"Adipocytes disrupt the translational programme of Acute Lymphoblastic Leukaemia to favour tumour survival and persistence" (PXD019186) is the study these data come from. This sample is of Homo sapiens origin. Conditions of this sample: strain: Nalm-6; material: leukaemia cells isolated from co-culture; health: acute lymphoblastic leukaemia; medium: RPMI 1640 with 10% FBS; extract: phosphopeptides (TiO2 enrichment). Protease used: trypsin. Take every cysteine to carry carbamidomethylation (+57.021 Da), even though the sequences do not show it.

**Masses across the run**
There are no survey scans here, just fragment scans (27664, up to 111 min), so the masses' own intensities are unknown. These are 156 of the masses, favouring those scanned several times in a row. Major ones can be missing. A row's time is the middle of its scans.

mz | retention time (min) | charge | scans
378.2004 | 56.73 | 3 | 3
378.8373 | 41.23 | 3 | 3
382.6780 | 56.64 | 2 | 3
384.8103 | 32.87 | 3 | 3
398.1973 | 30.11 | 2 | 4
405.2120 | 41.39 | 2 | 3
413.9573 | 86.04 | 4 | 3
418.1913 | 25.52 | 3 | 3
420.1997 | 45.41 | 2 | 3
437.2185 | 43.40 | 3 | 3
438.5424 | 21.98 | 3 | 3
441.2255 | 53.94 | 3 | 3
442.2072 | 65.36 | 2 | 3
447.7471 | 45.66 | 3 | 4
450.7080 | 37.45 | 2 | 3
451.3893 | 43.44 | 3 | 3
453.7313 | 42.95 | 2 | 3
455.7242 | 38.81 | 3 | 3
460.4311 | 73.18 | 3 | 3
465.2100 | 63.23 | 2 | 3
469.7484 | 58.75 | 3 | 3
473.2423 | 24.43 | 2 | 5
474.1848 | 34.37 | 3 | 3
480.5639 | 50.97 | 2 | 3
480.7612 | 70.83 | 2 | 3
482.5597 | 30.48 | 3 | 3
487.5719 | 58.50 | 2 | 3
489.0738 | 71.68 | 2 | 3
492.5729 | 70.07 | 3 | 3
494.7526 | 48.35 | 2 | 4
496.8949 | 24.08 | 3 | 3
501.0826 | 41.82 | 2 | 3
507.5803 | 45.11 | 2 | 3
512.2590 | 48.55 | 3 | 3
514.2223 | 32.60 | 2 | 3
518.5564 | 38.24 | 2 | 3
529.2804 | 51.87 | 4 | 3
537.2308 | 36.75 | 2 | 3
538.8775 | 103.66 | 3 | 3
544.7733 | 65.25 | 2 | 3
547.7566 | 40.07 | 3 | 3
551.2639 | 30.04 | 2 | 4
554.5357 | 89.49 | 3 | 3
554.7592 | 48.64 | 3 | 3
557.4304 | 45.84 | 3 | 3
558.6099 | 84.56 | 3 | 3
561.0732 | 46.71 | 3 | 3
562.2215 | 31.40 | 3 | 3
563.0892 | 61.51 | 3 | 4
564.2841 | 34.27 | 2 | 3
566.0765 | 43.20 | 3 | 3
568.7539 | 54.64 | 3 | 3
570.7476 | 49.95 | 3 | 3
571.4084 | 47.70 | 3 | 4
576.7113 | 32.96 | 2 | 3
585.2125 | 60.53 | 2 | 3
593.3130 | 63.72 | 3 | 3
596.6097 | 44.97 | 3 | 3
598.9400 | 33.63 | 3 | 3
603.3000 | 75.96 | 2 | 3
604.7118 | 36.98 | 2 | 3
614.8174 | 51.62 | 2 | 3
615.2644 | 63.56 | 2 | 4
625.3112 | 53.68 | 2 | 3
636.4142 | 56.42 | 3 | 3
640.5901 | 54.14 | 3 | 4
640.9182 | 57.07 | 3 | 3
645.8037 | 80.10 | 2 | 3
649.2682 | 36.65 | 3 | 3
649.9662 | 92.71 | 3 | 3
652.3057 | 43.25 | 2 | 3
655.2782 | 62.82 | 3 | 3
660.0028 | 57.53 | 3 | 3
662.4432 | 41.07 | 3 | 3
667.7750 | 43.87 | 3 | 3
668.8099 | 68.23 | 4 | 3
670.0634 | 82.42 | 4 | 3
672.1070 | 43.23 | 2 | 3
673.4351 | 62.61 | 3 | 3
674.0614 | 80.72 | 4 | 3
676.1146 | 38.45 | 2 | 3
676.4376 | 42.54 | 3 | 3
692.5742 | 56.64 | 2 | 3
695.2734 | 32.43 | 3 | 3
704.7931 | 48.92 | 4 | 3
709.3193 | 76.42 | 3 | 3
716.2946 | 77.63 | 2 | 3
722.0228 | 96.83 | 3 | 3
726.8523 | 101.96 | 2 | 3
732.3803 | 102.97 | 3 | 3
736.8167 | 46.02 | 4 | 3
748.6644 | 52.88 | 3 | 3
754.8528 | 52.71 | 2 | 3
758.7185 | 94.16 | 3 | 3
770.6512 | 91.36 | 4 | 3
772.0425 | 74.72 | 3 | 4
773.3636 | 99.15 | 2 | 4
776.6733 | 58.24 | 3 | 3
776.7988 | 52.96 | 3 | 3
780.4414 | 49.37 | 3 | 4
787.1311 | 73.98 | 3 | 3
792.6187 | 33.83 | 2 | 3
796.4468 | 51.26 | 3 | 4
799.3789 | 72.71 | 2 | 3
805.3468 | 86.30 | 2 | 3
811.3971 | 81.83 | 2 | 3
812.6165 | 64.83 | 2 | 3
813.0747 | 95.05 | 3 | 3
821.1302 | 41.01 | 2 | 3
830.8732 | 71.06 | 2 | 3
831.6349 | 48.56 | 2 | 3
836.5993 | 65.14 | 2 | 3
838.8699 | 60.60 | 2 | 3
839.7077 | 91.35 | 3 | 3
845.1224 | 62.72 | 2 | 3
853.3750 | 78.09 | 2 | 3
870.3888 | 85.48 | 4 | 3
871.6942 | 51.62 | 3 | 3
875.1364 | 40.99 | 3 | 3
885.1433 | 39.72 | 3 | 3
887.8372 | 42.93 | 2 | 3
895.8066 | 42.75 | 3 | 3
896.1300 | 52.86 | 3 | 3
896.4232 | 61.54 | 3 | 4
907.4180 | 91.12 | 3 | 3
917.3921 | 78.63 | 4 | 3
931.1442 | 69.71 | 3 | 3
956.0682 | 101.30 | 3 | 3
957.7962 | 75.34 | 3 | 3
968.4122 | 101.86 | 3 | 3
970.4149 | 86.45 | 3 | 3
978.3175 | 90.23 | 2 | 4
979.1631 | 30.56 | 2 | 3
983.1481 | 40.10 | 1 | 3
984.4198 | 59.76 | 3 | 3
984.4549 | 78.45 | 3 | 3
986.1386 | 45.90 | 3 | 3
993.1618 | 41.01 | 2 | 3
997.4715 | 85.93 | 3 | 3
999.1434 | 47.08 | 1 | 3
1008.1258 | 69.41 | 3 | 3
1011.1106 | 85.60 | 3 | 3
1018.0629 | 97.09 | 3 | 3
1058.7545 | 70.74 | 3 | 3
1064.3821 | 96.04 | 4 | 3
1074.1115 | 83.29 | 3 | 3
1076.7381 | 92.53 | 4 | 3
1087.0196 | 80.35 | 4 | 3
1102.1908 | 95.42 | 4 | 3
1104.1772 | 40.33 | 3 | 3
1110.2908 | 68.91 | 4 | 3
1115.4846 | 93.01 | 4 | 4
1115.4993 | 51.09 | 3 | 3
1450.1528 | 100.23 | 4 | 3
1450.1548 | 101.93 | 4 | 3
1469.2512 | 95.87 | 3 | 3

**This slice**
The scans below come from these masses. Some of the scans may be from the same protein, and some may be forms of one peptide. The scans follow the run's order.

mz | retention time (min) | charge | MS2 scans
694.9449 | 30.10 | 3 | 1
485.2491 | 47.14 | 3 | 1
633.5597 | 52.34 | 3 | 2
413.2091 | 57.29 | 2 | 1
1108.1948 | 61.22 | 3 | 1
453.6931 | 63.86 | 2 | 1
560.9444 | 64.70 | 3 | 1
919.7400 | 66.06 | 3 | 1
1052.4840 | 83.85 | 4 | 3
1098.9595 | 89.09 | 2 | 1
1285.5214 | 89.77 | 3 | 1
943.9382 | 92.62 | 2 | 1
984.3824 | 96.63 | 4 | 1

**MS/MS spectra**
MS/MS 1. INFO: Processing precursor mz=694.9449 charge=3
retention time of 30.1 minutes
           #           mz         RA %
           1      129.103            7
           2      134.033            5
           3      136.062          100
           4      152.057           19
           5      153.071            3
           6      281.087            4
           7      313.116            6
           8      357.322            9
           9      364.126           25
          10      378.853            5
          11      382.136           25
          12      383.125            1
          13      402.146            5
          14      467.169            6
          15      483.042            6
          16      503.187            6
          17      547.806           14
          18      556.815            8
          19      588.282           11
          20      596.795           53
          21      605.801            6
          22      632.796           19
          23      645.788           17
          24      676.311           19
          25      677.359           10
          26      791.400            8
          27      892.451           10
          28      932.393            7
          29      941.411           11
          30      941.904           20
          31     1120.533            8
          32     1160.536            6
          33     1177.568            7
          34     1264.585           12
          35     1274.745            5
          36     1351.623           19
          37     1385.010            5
Ion assignments: 677.359 = y6+ | 791.400 = y7+ +N | 892.451 = y8+ +T | 1120.533 = y11+ +GGN | 1177.568 = y12+ +G | 1264.585 = y13+ +S | 632.796 = y13++ | 1351.623 = y14+ +S | 676.311 = y14++ | 129.103 = y1-H2O+ | 1160.536 = y12-NH3+ | 402.146 = b5-H3PO4+ | 503.187 = b6-H3PO4+
Best match: MSGGS[+79.9663]TMSSGGGNTNNSNSKK
Confidence in the match: 0.45
Not ruled out: MS[+79.9663]GGSTMSSGGGNTNNSNSKK (confidence 0.40)

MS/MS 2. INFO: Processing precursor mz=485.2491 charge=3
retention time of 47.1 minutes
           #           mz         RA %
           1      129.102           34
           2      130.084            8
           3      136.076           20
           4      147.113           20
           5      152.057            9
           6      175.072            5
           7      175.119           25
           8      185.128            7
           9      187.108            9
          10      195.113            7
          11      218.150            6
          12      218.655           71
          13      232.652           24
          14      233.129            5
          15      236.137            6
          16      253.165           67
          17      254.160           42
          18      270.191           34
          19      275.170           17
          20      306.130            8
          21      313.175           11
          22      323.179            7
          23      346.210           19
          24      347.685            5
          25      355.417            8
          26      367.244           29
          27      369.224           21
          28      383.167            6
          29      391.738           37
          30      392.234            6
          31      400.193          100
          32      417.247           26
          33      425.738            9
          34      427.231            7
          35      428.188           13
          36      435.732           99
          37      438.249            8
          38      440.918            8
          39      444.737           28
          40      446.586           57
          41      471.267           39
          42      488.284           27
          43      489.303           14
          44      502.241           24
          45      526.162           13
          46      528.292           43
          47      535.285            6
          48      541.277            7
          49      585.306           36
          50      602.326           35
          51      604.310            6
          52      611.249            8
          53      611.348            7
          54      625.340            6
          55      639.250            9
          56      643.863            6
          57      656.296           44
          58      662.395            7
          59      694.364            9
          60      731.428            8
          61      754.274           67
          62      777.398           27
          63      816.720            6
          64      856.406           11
Ion assignments: 175.119 = y1+ +R | 471.267 = y4+ +PQA | 236.137 = y4++ | 528.292 = y5+ +G | 625.340 = y6+ +P | 313.175 = y6++ | 270.191 = b2+ +LR | 367.244 = b3+ +P | 232.652 = b4++ +P | 662.395 = b6+ +PT | 694.364 = y7-H3PO4+ | 347.685 = y7-H3PO4++ | 253.165 = b2-NH3+ | 731.428 = b7-H3PO4+
Best match: LRPPPTS[+79.9663]PGPQAR
Confidence in the match: 0.98
Not ruled out: none

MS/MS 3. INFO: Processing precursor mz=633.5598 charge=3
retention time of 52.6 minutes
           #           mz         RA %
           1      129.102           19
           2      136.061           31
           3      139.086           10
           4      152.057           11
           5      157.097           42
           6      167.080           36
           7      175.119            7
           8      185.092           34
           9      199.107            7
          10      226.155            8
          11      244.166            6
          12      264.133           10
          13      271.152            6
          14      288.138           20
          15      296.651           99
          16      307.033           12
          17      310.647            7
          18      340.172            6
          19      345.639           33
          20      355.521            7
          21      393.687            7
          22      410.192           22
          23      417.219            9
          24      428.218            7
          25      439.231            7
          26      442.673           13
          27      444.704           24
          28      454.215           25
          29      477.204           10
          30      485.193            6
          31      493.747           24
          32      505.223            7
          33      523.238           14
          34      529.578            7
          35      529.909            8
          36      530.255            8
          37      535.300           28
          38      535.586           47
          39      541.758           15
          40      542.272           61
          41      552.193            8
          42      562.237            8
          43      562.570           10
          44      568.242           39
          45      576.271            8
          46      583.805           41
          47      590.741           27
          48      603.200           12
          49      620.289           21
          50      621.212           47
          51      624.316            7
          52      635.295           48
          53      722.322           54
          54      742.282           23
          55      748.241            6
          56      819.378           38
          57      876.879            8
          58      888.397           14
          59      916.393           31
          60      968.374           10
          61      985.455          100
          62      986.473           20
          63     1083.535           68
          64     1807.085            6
Ion assignments: 175.119 = y1+ +R | 417.219 = y3+ +NQ | 635.295 = y5+ +SM | 722.322 = y6+ +S | 819.378 = y7+ +P | 410.192 = y7++ | 590.741 = y10++ +PPS[+79.9663] | 271.152 = b2+ +RN | 552.193 = b4+ +S[+79.9663]N | 888.397 = y8-H3PO4+ | 968.374 = y8-H2O+ | 444.704 = y8-H3PO4++ | 985.455 = y9-H3PO4+ | 541.758 = y10-H3PO4++ | 340.172 = b3-H3PO4+ | 454.215 = b4-H3PO4+ | 621.212 = b5-H3PO4+
Best match: RNS[+79.9663]NS[+79.9663]PPS[+79.9663]PSSMNQR
Confidence in the match: 0.95
Not ruled out: none

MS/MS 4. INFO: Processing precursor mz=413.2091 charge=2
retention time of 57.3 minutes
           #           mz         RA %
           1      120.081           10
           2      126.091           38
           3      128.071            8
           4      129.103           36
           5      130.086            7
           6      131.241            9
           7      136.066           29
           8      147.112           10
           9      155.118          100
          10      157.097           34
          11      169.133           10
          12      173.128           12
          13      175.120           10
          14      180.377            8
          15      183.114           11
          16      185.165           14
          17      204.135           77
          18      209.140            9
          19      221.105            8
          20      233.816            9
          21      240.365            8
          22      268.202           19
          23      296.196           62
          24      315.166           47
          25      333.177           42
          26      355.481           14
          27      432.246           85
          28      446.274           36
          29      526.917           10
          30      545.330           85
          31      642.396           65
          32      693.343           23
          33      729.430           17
Ion assignments: 147.112 = y1+ +K | 204.135 = y2+ +G | 333.177 = y3+ +E | 432.246 = y4+ +V | 545.330 = y5+ +I | 129.103 = y1-H2O+ | 130.086 = y1-NH3+ | 315.166 = y3-H2O+ | 183.114 = b2-H3PO4+ | 296.196 = b3-H3PO4+
Best match: S[+79.9663]LIVEGK
Confidence in the match: 0.65
Not ruled out: S[+79.9663]ILVEGK (confidence 0.35)

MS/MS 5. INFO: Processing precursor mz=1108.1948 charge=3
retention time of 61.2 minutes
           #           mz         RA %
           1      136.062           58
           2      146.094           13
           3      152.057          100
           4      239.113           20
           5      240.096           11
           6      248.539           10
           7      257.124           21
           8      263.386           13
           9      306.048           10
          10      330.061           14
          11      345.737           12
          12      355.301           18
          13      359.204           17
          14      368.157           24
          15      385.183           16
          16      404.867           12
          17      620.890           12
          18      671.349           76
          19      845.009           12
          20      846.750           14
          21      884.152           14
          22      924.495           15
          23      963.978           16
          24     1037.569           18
Ion assignments: 359.204 = y3+ +SPR | 671.349 = y6+ +PSQ | 257.124 = b2+ +QQ | 385.183 = b3+ +Q | 924.495 = y9-H3PO4+ | 1037.569 = y10-H3PO4+ | 239.113 = b2-H2O+ | 240.096 = b2-NH3+ | 368.157 = b3-NH3+
Best match: QQQQQQQQQQQQQQHSAVLALS[+79.9663]PSQSPR
Confidence in the match: 0.60
Not ruled out: none

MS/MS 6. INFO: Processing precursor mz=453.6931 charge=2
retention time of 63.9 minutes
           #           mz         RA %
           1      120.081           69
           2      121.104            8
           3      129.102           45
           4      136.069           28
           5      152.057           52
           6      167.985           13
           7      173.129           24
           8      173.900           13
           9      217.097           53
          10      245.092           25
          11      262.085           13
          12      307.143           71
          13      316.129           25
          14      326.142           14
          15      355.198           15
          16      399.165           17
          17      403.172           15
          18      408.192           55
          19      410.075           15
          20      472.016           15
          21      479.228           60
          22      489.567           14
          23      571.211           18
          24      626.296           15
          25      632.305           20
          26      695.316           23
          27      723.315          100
Ion assignments: 307.143 = y2+ +CK | 408.192 = y3+ +T | 479.228 = y4+ +A | 626.296 = y5+ +F | 129.102 = y1-H2O+ | 695.316 = y6-H3PO4+ | 120.081 = imm(F)
Best match: LS[+79.9663]FATCK
Confidence in the match: 0.99
Not ruled out: none

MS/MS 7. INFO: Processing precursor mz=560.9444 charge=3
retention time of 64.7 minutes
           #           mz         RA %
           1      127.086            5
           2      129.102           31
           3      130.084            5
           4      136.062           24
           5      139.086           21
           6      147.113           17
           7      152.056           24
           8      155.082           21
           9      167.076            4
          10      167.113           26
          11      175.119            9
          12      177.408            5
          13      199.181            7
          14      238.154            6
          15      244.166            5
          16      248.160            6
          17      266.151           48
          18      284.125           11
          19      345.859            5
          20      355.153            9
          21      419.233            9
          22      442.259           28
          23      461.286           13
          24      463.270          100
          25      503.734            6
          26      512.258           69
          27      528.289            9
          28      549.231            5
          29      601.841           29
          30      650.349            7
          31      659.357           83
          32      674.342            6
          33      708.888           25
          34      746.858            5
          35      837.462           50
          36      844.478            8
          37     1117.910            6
Ion assignments: 147.113 = y1+ +K | 248.160 = y2+ +T | 601.841 = y11++ | 659.357 = y12++ +D | 708.888 = y13++ +V | 129.102 = y1-H2O+ | 130.084 = y1-NH3+ | 650.349 = y12-H2O++ | 266.151 = b3-H3PO4+ | 528.289 = precursor-H3PO4+++
Best match: S[+79.9663]PVDSGTILREPTTK
Confidence in the match: 0.90
Not ruled out: none

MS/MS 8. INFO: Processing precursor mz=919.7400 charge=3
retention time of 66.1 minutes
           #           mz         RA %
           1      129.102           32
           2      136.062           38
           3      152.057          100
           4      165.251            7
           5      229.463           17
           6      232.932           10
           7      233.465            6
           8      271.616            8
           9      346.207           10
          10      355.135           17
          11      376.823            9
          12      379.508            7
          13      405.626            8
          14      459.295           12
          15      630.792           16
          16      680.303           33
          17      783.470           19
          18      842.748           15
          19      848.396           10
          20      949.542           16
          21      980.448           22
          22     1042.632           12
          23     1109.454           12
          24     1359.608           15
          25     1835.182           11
Ion assignments: 346.207 = y3+ +AQK | 459.295 = y4+ +L | 783.470 = y7+ +PQV | 1359.608 = b12+ | 680.303 = b12++ | 129.102 = y1-H2O+ | 949.542 = y9-H3PO4+ | 980.448 = b9-H3PO4+
Best match: TDSQSVRHS[+79.9663]PIAPSS[+79.9663]PS[+79.9663]PQVLAQK
Confidence in the match: 0.35
Not ruled out: TDS[+79.9663]QSVRHSPIAPSS[+79.9663]PS[+79.9663]PQVLAQK (confidence 0.10); T[+79.9663]DSQSVRHSPIAPSS[+79.9663]PS[+79.9663]PQVLAQK (confidence 0.10); TDSQS[+79.9663]VRHSPIAPSS[+79.9663]PS[+79.9663]PQVLAQK (confidence 0.10)

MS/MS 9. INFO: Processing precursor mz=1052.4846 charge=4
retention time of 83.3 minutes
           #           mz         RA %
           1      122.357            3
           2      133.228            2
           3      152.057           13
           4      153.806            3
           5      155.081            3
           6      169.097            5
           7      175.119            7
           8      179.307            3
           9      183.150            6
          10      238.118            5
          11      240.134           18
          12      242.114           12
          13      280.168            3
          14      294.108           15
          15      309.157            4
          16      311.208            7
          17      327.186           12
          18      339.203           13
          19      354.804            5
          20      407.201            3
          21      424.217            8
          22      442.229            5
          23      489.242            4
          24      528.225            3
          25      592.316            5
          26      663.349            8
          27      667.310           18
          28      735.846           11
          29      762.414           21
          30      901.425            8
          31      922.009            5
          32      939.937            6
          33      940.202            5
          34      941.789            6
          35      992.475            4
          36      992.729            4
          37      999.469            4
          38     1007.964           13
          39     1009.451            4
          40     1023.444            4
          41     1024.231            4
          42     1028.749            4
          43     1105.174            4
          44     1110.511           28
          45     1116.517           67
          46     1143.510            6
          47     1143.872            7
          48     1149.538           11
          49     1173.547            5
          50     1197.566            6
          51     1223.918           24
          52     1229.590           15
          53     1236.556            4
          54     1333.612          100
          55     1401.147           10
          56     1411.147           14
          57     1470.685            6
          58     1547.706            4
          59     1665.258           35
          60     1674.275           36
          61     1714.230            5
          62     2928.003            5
Ion assignments: 175.119 = y1+ +R | 489.242 = y4+ +AQD | 1149.538 = y10+ | 1236.556 = y11+ +S | 1333.612 = y12+ +P | 667.310 = y12++ | 1470.685 = y13+ +H | 735.846 = y13++ | 901.425 = y16++ +SIM | 1674.275 = y31++ | 1116.517 = y31+++ | 242.114 = b3+ +SGP | 1173.547 = b34+++ | 1665.258 = y31-H2O++ | 424.217 = b5-H3PO4+ | 592.316 = b7-H3PO4+ | 663.349 = b8-H3PO4+ | 762.414 = b9-H3PO4+ | 1110.511 = b12-H2O+ | 155.081 = internal-GP | 169.097 = internal-PA | 240.134 = internal-PAA | 339.203 = internal-PAAV | 528.225 = internal-PGNQM
Best match: SGPLS[+79.9663]PAAVPGNQMPPRPPSGQSDSIMHPSMNQSSIAQDR
Confidence in the match: 0.35
Not ruled out: SGPLSPAAVPGNQMPPRPPS[+79.9663]GQSDSIMHPSMNQSSIAQDR (confidence 0.25); SGPLSPAAVPGNQMPPRPPSGQS[+79.9663]DSIMHPSMNQSSIAQDR (confidence 0.25); SGPLSPAAVPGNQMPPRPPSGQSDS[+79.9663]IMHPSMNQSSIAQDR (confidence 0.05)

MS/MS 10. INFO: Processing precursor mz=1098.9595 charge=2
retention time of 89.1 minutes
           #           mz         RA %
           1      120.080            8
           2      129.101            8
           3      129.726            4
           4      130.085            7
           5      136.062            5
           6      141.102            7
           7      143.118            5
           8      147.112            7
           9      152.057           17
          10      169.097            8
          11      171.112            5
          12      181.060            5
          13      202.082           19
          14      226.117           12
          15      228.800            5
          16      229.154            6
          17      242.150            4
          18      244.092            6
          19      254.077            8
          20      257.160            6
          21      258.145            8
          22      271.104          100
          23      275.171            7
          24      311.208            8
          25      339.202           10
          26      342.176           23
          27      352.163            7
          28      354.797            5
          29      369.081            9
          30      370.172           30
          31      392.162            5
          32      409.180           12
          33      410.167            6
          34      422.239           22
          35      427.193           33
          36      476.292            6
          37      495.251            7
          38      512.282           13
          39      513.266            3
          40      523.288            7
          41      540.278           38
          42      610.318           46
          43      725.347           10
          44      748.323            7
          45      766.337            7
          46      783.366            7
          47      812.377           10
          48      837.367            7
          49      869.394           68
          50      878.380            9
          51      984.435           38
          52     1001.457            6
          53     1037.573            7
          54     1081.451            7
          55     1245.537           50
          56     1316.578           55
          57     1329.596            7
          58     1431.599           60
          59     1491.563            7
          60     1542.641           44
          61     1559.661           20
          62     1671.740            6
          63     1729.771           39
Ion assignments: 147.112 = y1+ +K | 275.171 = y2+ +Q | 422.239 = y3+ +F | 523.288 = y4+ +T | 610.318 = y5+ +S | 725.347 = y6+ +D | 812.377 = y7+ +S | 869.394 = y8+ +G | 984.435 = y9+ +D | 1245.537 = y11+ +FN | 1316.578 = y12+ +A | 1431.599 = y13+ +D | 1559.661 = y14+ +Q | 1729.771 = y16+ +GI | 202.082 = b2+ +SN | 369.081 = b3+ +S[+79.9663] | 129.101 = y1-H2O+ | 130.085 = y1-NH3+ | 257.160 = y2-H2O+ | 258.145 = y2-NH3+ | 1542.641 = y14-NH3+ | 271.104 = b3-H3PO4+ | 370.172 = b4-H3PO4+ | 427.193 = b5-H3PO4+ | 540.278 = b6-H3PO4+ | 783.366 = b8-H3PO4+ | 1001.457 = b10-H3PO4+ | 143.118 = internal-GI-CO | 171.112 = internal-GI | 242.150 = internal-IQ | 244.092 = internal-QD | 120.080 = imm(F)
Best match: SNS[+79.9663]VGIQDAFNDGSDSTFQK
Confidence in the match: 0.95
Not ruled out: none

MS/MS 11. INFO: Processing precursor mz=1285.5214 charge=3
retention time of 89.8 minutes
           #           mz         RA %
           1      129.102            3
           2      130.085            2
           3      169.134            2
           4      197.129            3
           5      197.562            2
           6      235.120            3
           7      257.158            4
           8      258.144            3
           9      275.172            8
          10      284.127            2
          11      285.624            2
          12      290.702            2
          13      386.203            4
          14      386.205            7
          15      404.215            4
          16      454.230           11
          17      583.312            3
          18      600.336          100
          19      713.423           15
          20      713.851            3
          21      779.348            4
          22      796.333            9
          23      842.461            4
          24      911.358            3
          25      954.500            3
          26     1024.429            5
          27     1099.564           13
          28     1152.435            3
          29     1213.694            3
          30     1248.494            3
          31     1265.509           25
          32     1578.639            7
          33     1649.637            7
Ion assignments: 275.172 = y2+ +QK | 404.215 = y3+ +E | 600.336 = y5+ +PV | 713.423 = y6+ +I | 842.461 = y7+ +E | 1099.564 = y9+ +EQ | 1024.429 = y16++ | 779.348 = b7+ | 1265.509 = b11+ | 1578.639 = b14+ +PSE | 129.102 = y1-H2O+ | 130.085 = y1-NH3+ | 258.144 = y2-NH3+ | 386.203 = y3-H2O+ | 583.312 = y5-NH3+ | 1248.494 = b11-NH3+ | 169.134 = internal-PV-CO | 197.129 = internal-PV | 235.120 = internal-PH | 454.230 = internal-PVEQ
Best match: NGFPHPEPDCNPSEAASEES[+79.9663]NS[+79.9663]EIEQEIPVEQK
Confidence in the match: 0.25
Not ruled out: NGFPHPEPDCNPSEAAS[+79.9663]EESNS[+79.9663]EIEQEIPVEQK (confidence 0.25); NGFPHPEPDCNPSEAAS[+79.9663]EES[+79.9663]NSEIEQEIPVEQK (confidence 0.20); NGFPHPEPDCNPS[+79.9663]EAASEESNS[+79.9663]EIEQEIPVEQK (confidence 0.05)

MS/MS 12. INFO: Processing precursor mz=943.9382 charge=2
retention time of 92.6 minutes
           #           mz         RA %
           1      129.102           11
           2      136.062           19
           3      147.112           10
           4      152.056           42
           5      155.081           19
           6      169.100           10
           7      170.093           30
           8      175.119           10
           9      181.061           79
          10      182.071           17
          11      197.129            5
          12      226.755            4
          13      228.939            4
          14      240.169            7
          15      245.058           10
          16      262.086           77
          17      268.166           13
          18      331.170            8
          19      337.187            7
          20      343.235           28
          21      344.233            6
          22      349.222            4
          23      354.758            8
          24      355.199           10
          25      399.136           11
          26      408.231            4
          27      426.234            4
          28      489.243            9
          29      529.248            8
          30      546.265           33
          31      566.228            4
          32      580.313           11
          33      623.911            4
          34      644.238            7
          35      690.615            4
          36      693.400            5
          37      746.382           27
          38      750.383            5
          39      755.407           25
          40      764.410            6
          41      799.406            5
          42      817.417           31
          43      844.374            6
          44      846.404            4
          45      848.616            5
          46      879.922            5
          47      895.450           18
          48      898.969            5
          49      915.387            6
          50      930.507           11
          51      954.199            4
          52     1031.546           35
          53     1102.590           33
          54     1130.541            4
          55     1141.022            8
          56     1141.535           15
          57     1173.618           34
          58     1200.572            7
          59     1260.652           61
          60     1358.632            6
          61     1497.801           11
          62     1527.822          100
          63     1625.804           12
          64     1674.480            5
Ion assignments: 175.119 = y1+ +R | 644.238 = y6+ | 915.387 = y9+ +ASL | 1200.572 = y12+ +ATL | 1358.632 = y14+ +SA | 1625.804 = y17+ +PGL | 262.086 = b2+ +NM[+15.9949] | 529.248 = b5+ +PGL | 1130.541 = b12+ | 331.170 = y3-H3PO4+ | 489.243 = y5-H3PO4+ | 546.265 = y6-H3PO4+ | 746.382 = y8-H3PO4+ | 817.417 = y9-H3PO4+ | 930.507 = y10-H3PO4+ | 1031.546 = y11-H3PO4+ | 1102.590 = y12-H3PO4+ | 1173.618 = y13-H3PO4+ | 1260.652 = y14-H3PO4+ | 1527.822 = y17-H3PO4+ | 764.410 = y17-H3PO4++ | 245.058 = b2-NH3+ | 399.136 = b4-NH3+ | 155.081 = internal-PG | 268.166 = internal-PGL | 355.199 = internal-PGLS | 426.234 = internal-PGLSA
Best match: NM[+15.9949]PGLSAATLASLGGTSS[+79.9663]R
Confidence in the match: 0.45
Not ruled out: NM[+15.9949]PGLSAATLASLGGTS[+79.9663]SR (confidence 0.45); NM[+15.9949]PGLSAATLASLGGT[+79.9663]SSR (confidence 0.05)

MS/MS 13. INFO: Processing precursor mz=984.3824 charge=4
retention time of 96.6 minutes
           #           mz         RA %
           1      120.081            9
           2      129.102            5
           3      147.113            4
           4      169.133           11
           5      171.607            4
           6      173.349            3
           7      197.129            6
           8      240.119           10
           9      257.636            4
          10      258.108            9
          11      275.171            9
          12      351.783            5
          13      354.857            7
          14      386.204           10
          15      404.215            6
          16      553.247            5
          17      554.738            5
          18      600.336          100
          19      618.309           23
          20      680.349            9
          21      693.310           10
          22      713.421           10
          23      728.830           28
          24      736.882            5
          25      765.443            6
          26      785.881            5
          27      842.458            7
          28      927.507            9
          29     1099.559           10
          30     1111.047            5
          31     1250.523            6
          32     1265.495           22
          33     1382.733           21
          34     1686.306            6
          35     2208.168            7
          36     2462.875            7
Ion assignments: 147.113 = y1+ +K | 275.171 = y2+ +Q | 404.215 = y3+ +E | 600.336 = y5+ +PV | 713.421 = y6+ +I | 842.458 = y7+ +E | 1099.559 = y9+ +EQ | 553.247 = b5+ | 1265.495 = b11+ | 129.102 = y1-H2O+ | 386.204 = y3-H2O+ | 169.133 = internal-PV-CO | 197.129 = internal-PV | 258.108 = internal-EQ | 120.081 = imm(F)
Best match: NGFPHPEPDCNPS[+79.9663]EAAS[+79.9663]EESNS[+79.9663]EIEQEIPVEQK
Confidence in the match: 0.20
Not ruled out: NGFPHPEPDCNPS[+79.9663]EAASEES[+79.9663]NS[+79.9663]EIEQEIPVEQK (confidence 0.20); NGFPHPEPDCNPSEAAS[+79.9663]EES[+79.9663]NS[+79.9663]EIEQEIPVEQK (confidence 0.20); NGFPHPEPDCNPS[+79.9663]EAAS[+79.9663]EES[+79.9663]NSEIEQEIPVEQK (confidence 0.20)

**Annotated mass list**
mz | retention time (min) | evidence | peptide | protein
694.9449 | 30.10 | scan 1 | MSGGS[+79.9663]TMSSGGGNTNNSNSKK (site uncertain) | LDB1
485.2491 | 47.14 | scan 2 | LRPPPTS[+79.9663]PGPQAR | TSC22D4
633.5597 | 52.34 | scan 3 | RNS[+79.9663]NS[+79.9663]PPS[+79.9663]PSSMNQR | IRF2BP2
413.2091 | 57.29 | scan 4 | S[+79.9663]LIVEGK (I or L uncertain) | DEK (or a close relative)
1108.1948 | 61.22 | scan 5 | QQQQQQQQQQQQQQHSAVLALS[+79.9663]PSQSPR (uncertain) | KMT2D, if the peptide is right
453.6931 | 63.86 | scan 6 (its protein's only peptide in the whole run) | LS[+79.9663]FATCK | MIS18A (rests on one peptide)
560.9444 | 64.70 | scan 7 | S[+79.9663]PVDSGTILREPTTK | CENPF
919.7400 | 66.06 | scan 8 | TDSQSVRHS[+79.9663]PIAPSS[+79.9663]PS[+79.9663]PQVLAQK (only a guess) | INCENP, if the peptide is right
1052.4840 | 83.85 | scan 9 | SGPLS[+79.9663]PAAVPGNQMPPRPPSGQSDSIMHPSMNQSSIAQDR (site uncertain) | ARID1A
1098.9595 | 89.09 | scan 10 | SNS[+79.9663]VGIQDAFNDGSDSTFQK | ARID1A
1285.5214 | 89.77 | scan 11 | NGFPHPEPDCNPSEAASEES[+79.9663]NS[+79.9663]EIEQEIPVEQK (only a guess) | DDX21, if the peptide is right
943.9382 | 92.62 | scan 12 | NM[+15.9949]PGLSAATLASLGGTSS[+79.9663]R (site uncertain) | LRRFIP1
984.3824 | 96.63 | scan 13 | NGFPHPEPDCNPS[+79.9663]EAAS[+79.9663]EESNS[+79.9663]EIEQEIPVEQK (site uncertain) | DDX21

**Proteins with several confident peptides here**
- Scans 9 and 10: 2 peptides of AT-rich interactive domain-containing protein 1A (ARID1A, O14497). These scans cover residues 711-750 and 1182-1201 of its 2285 residues.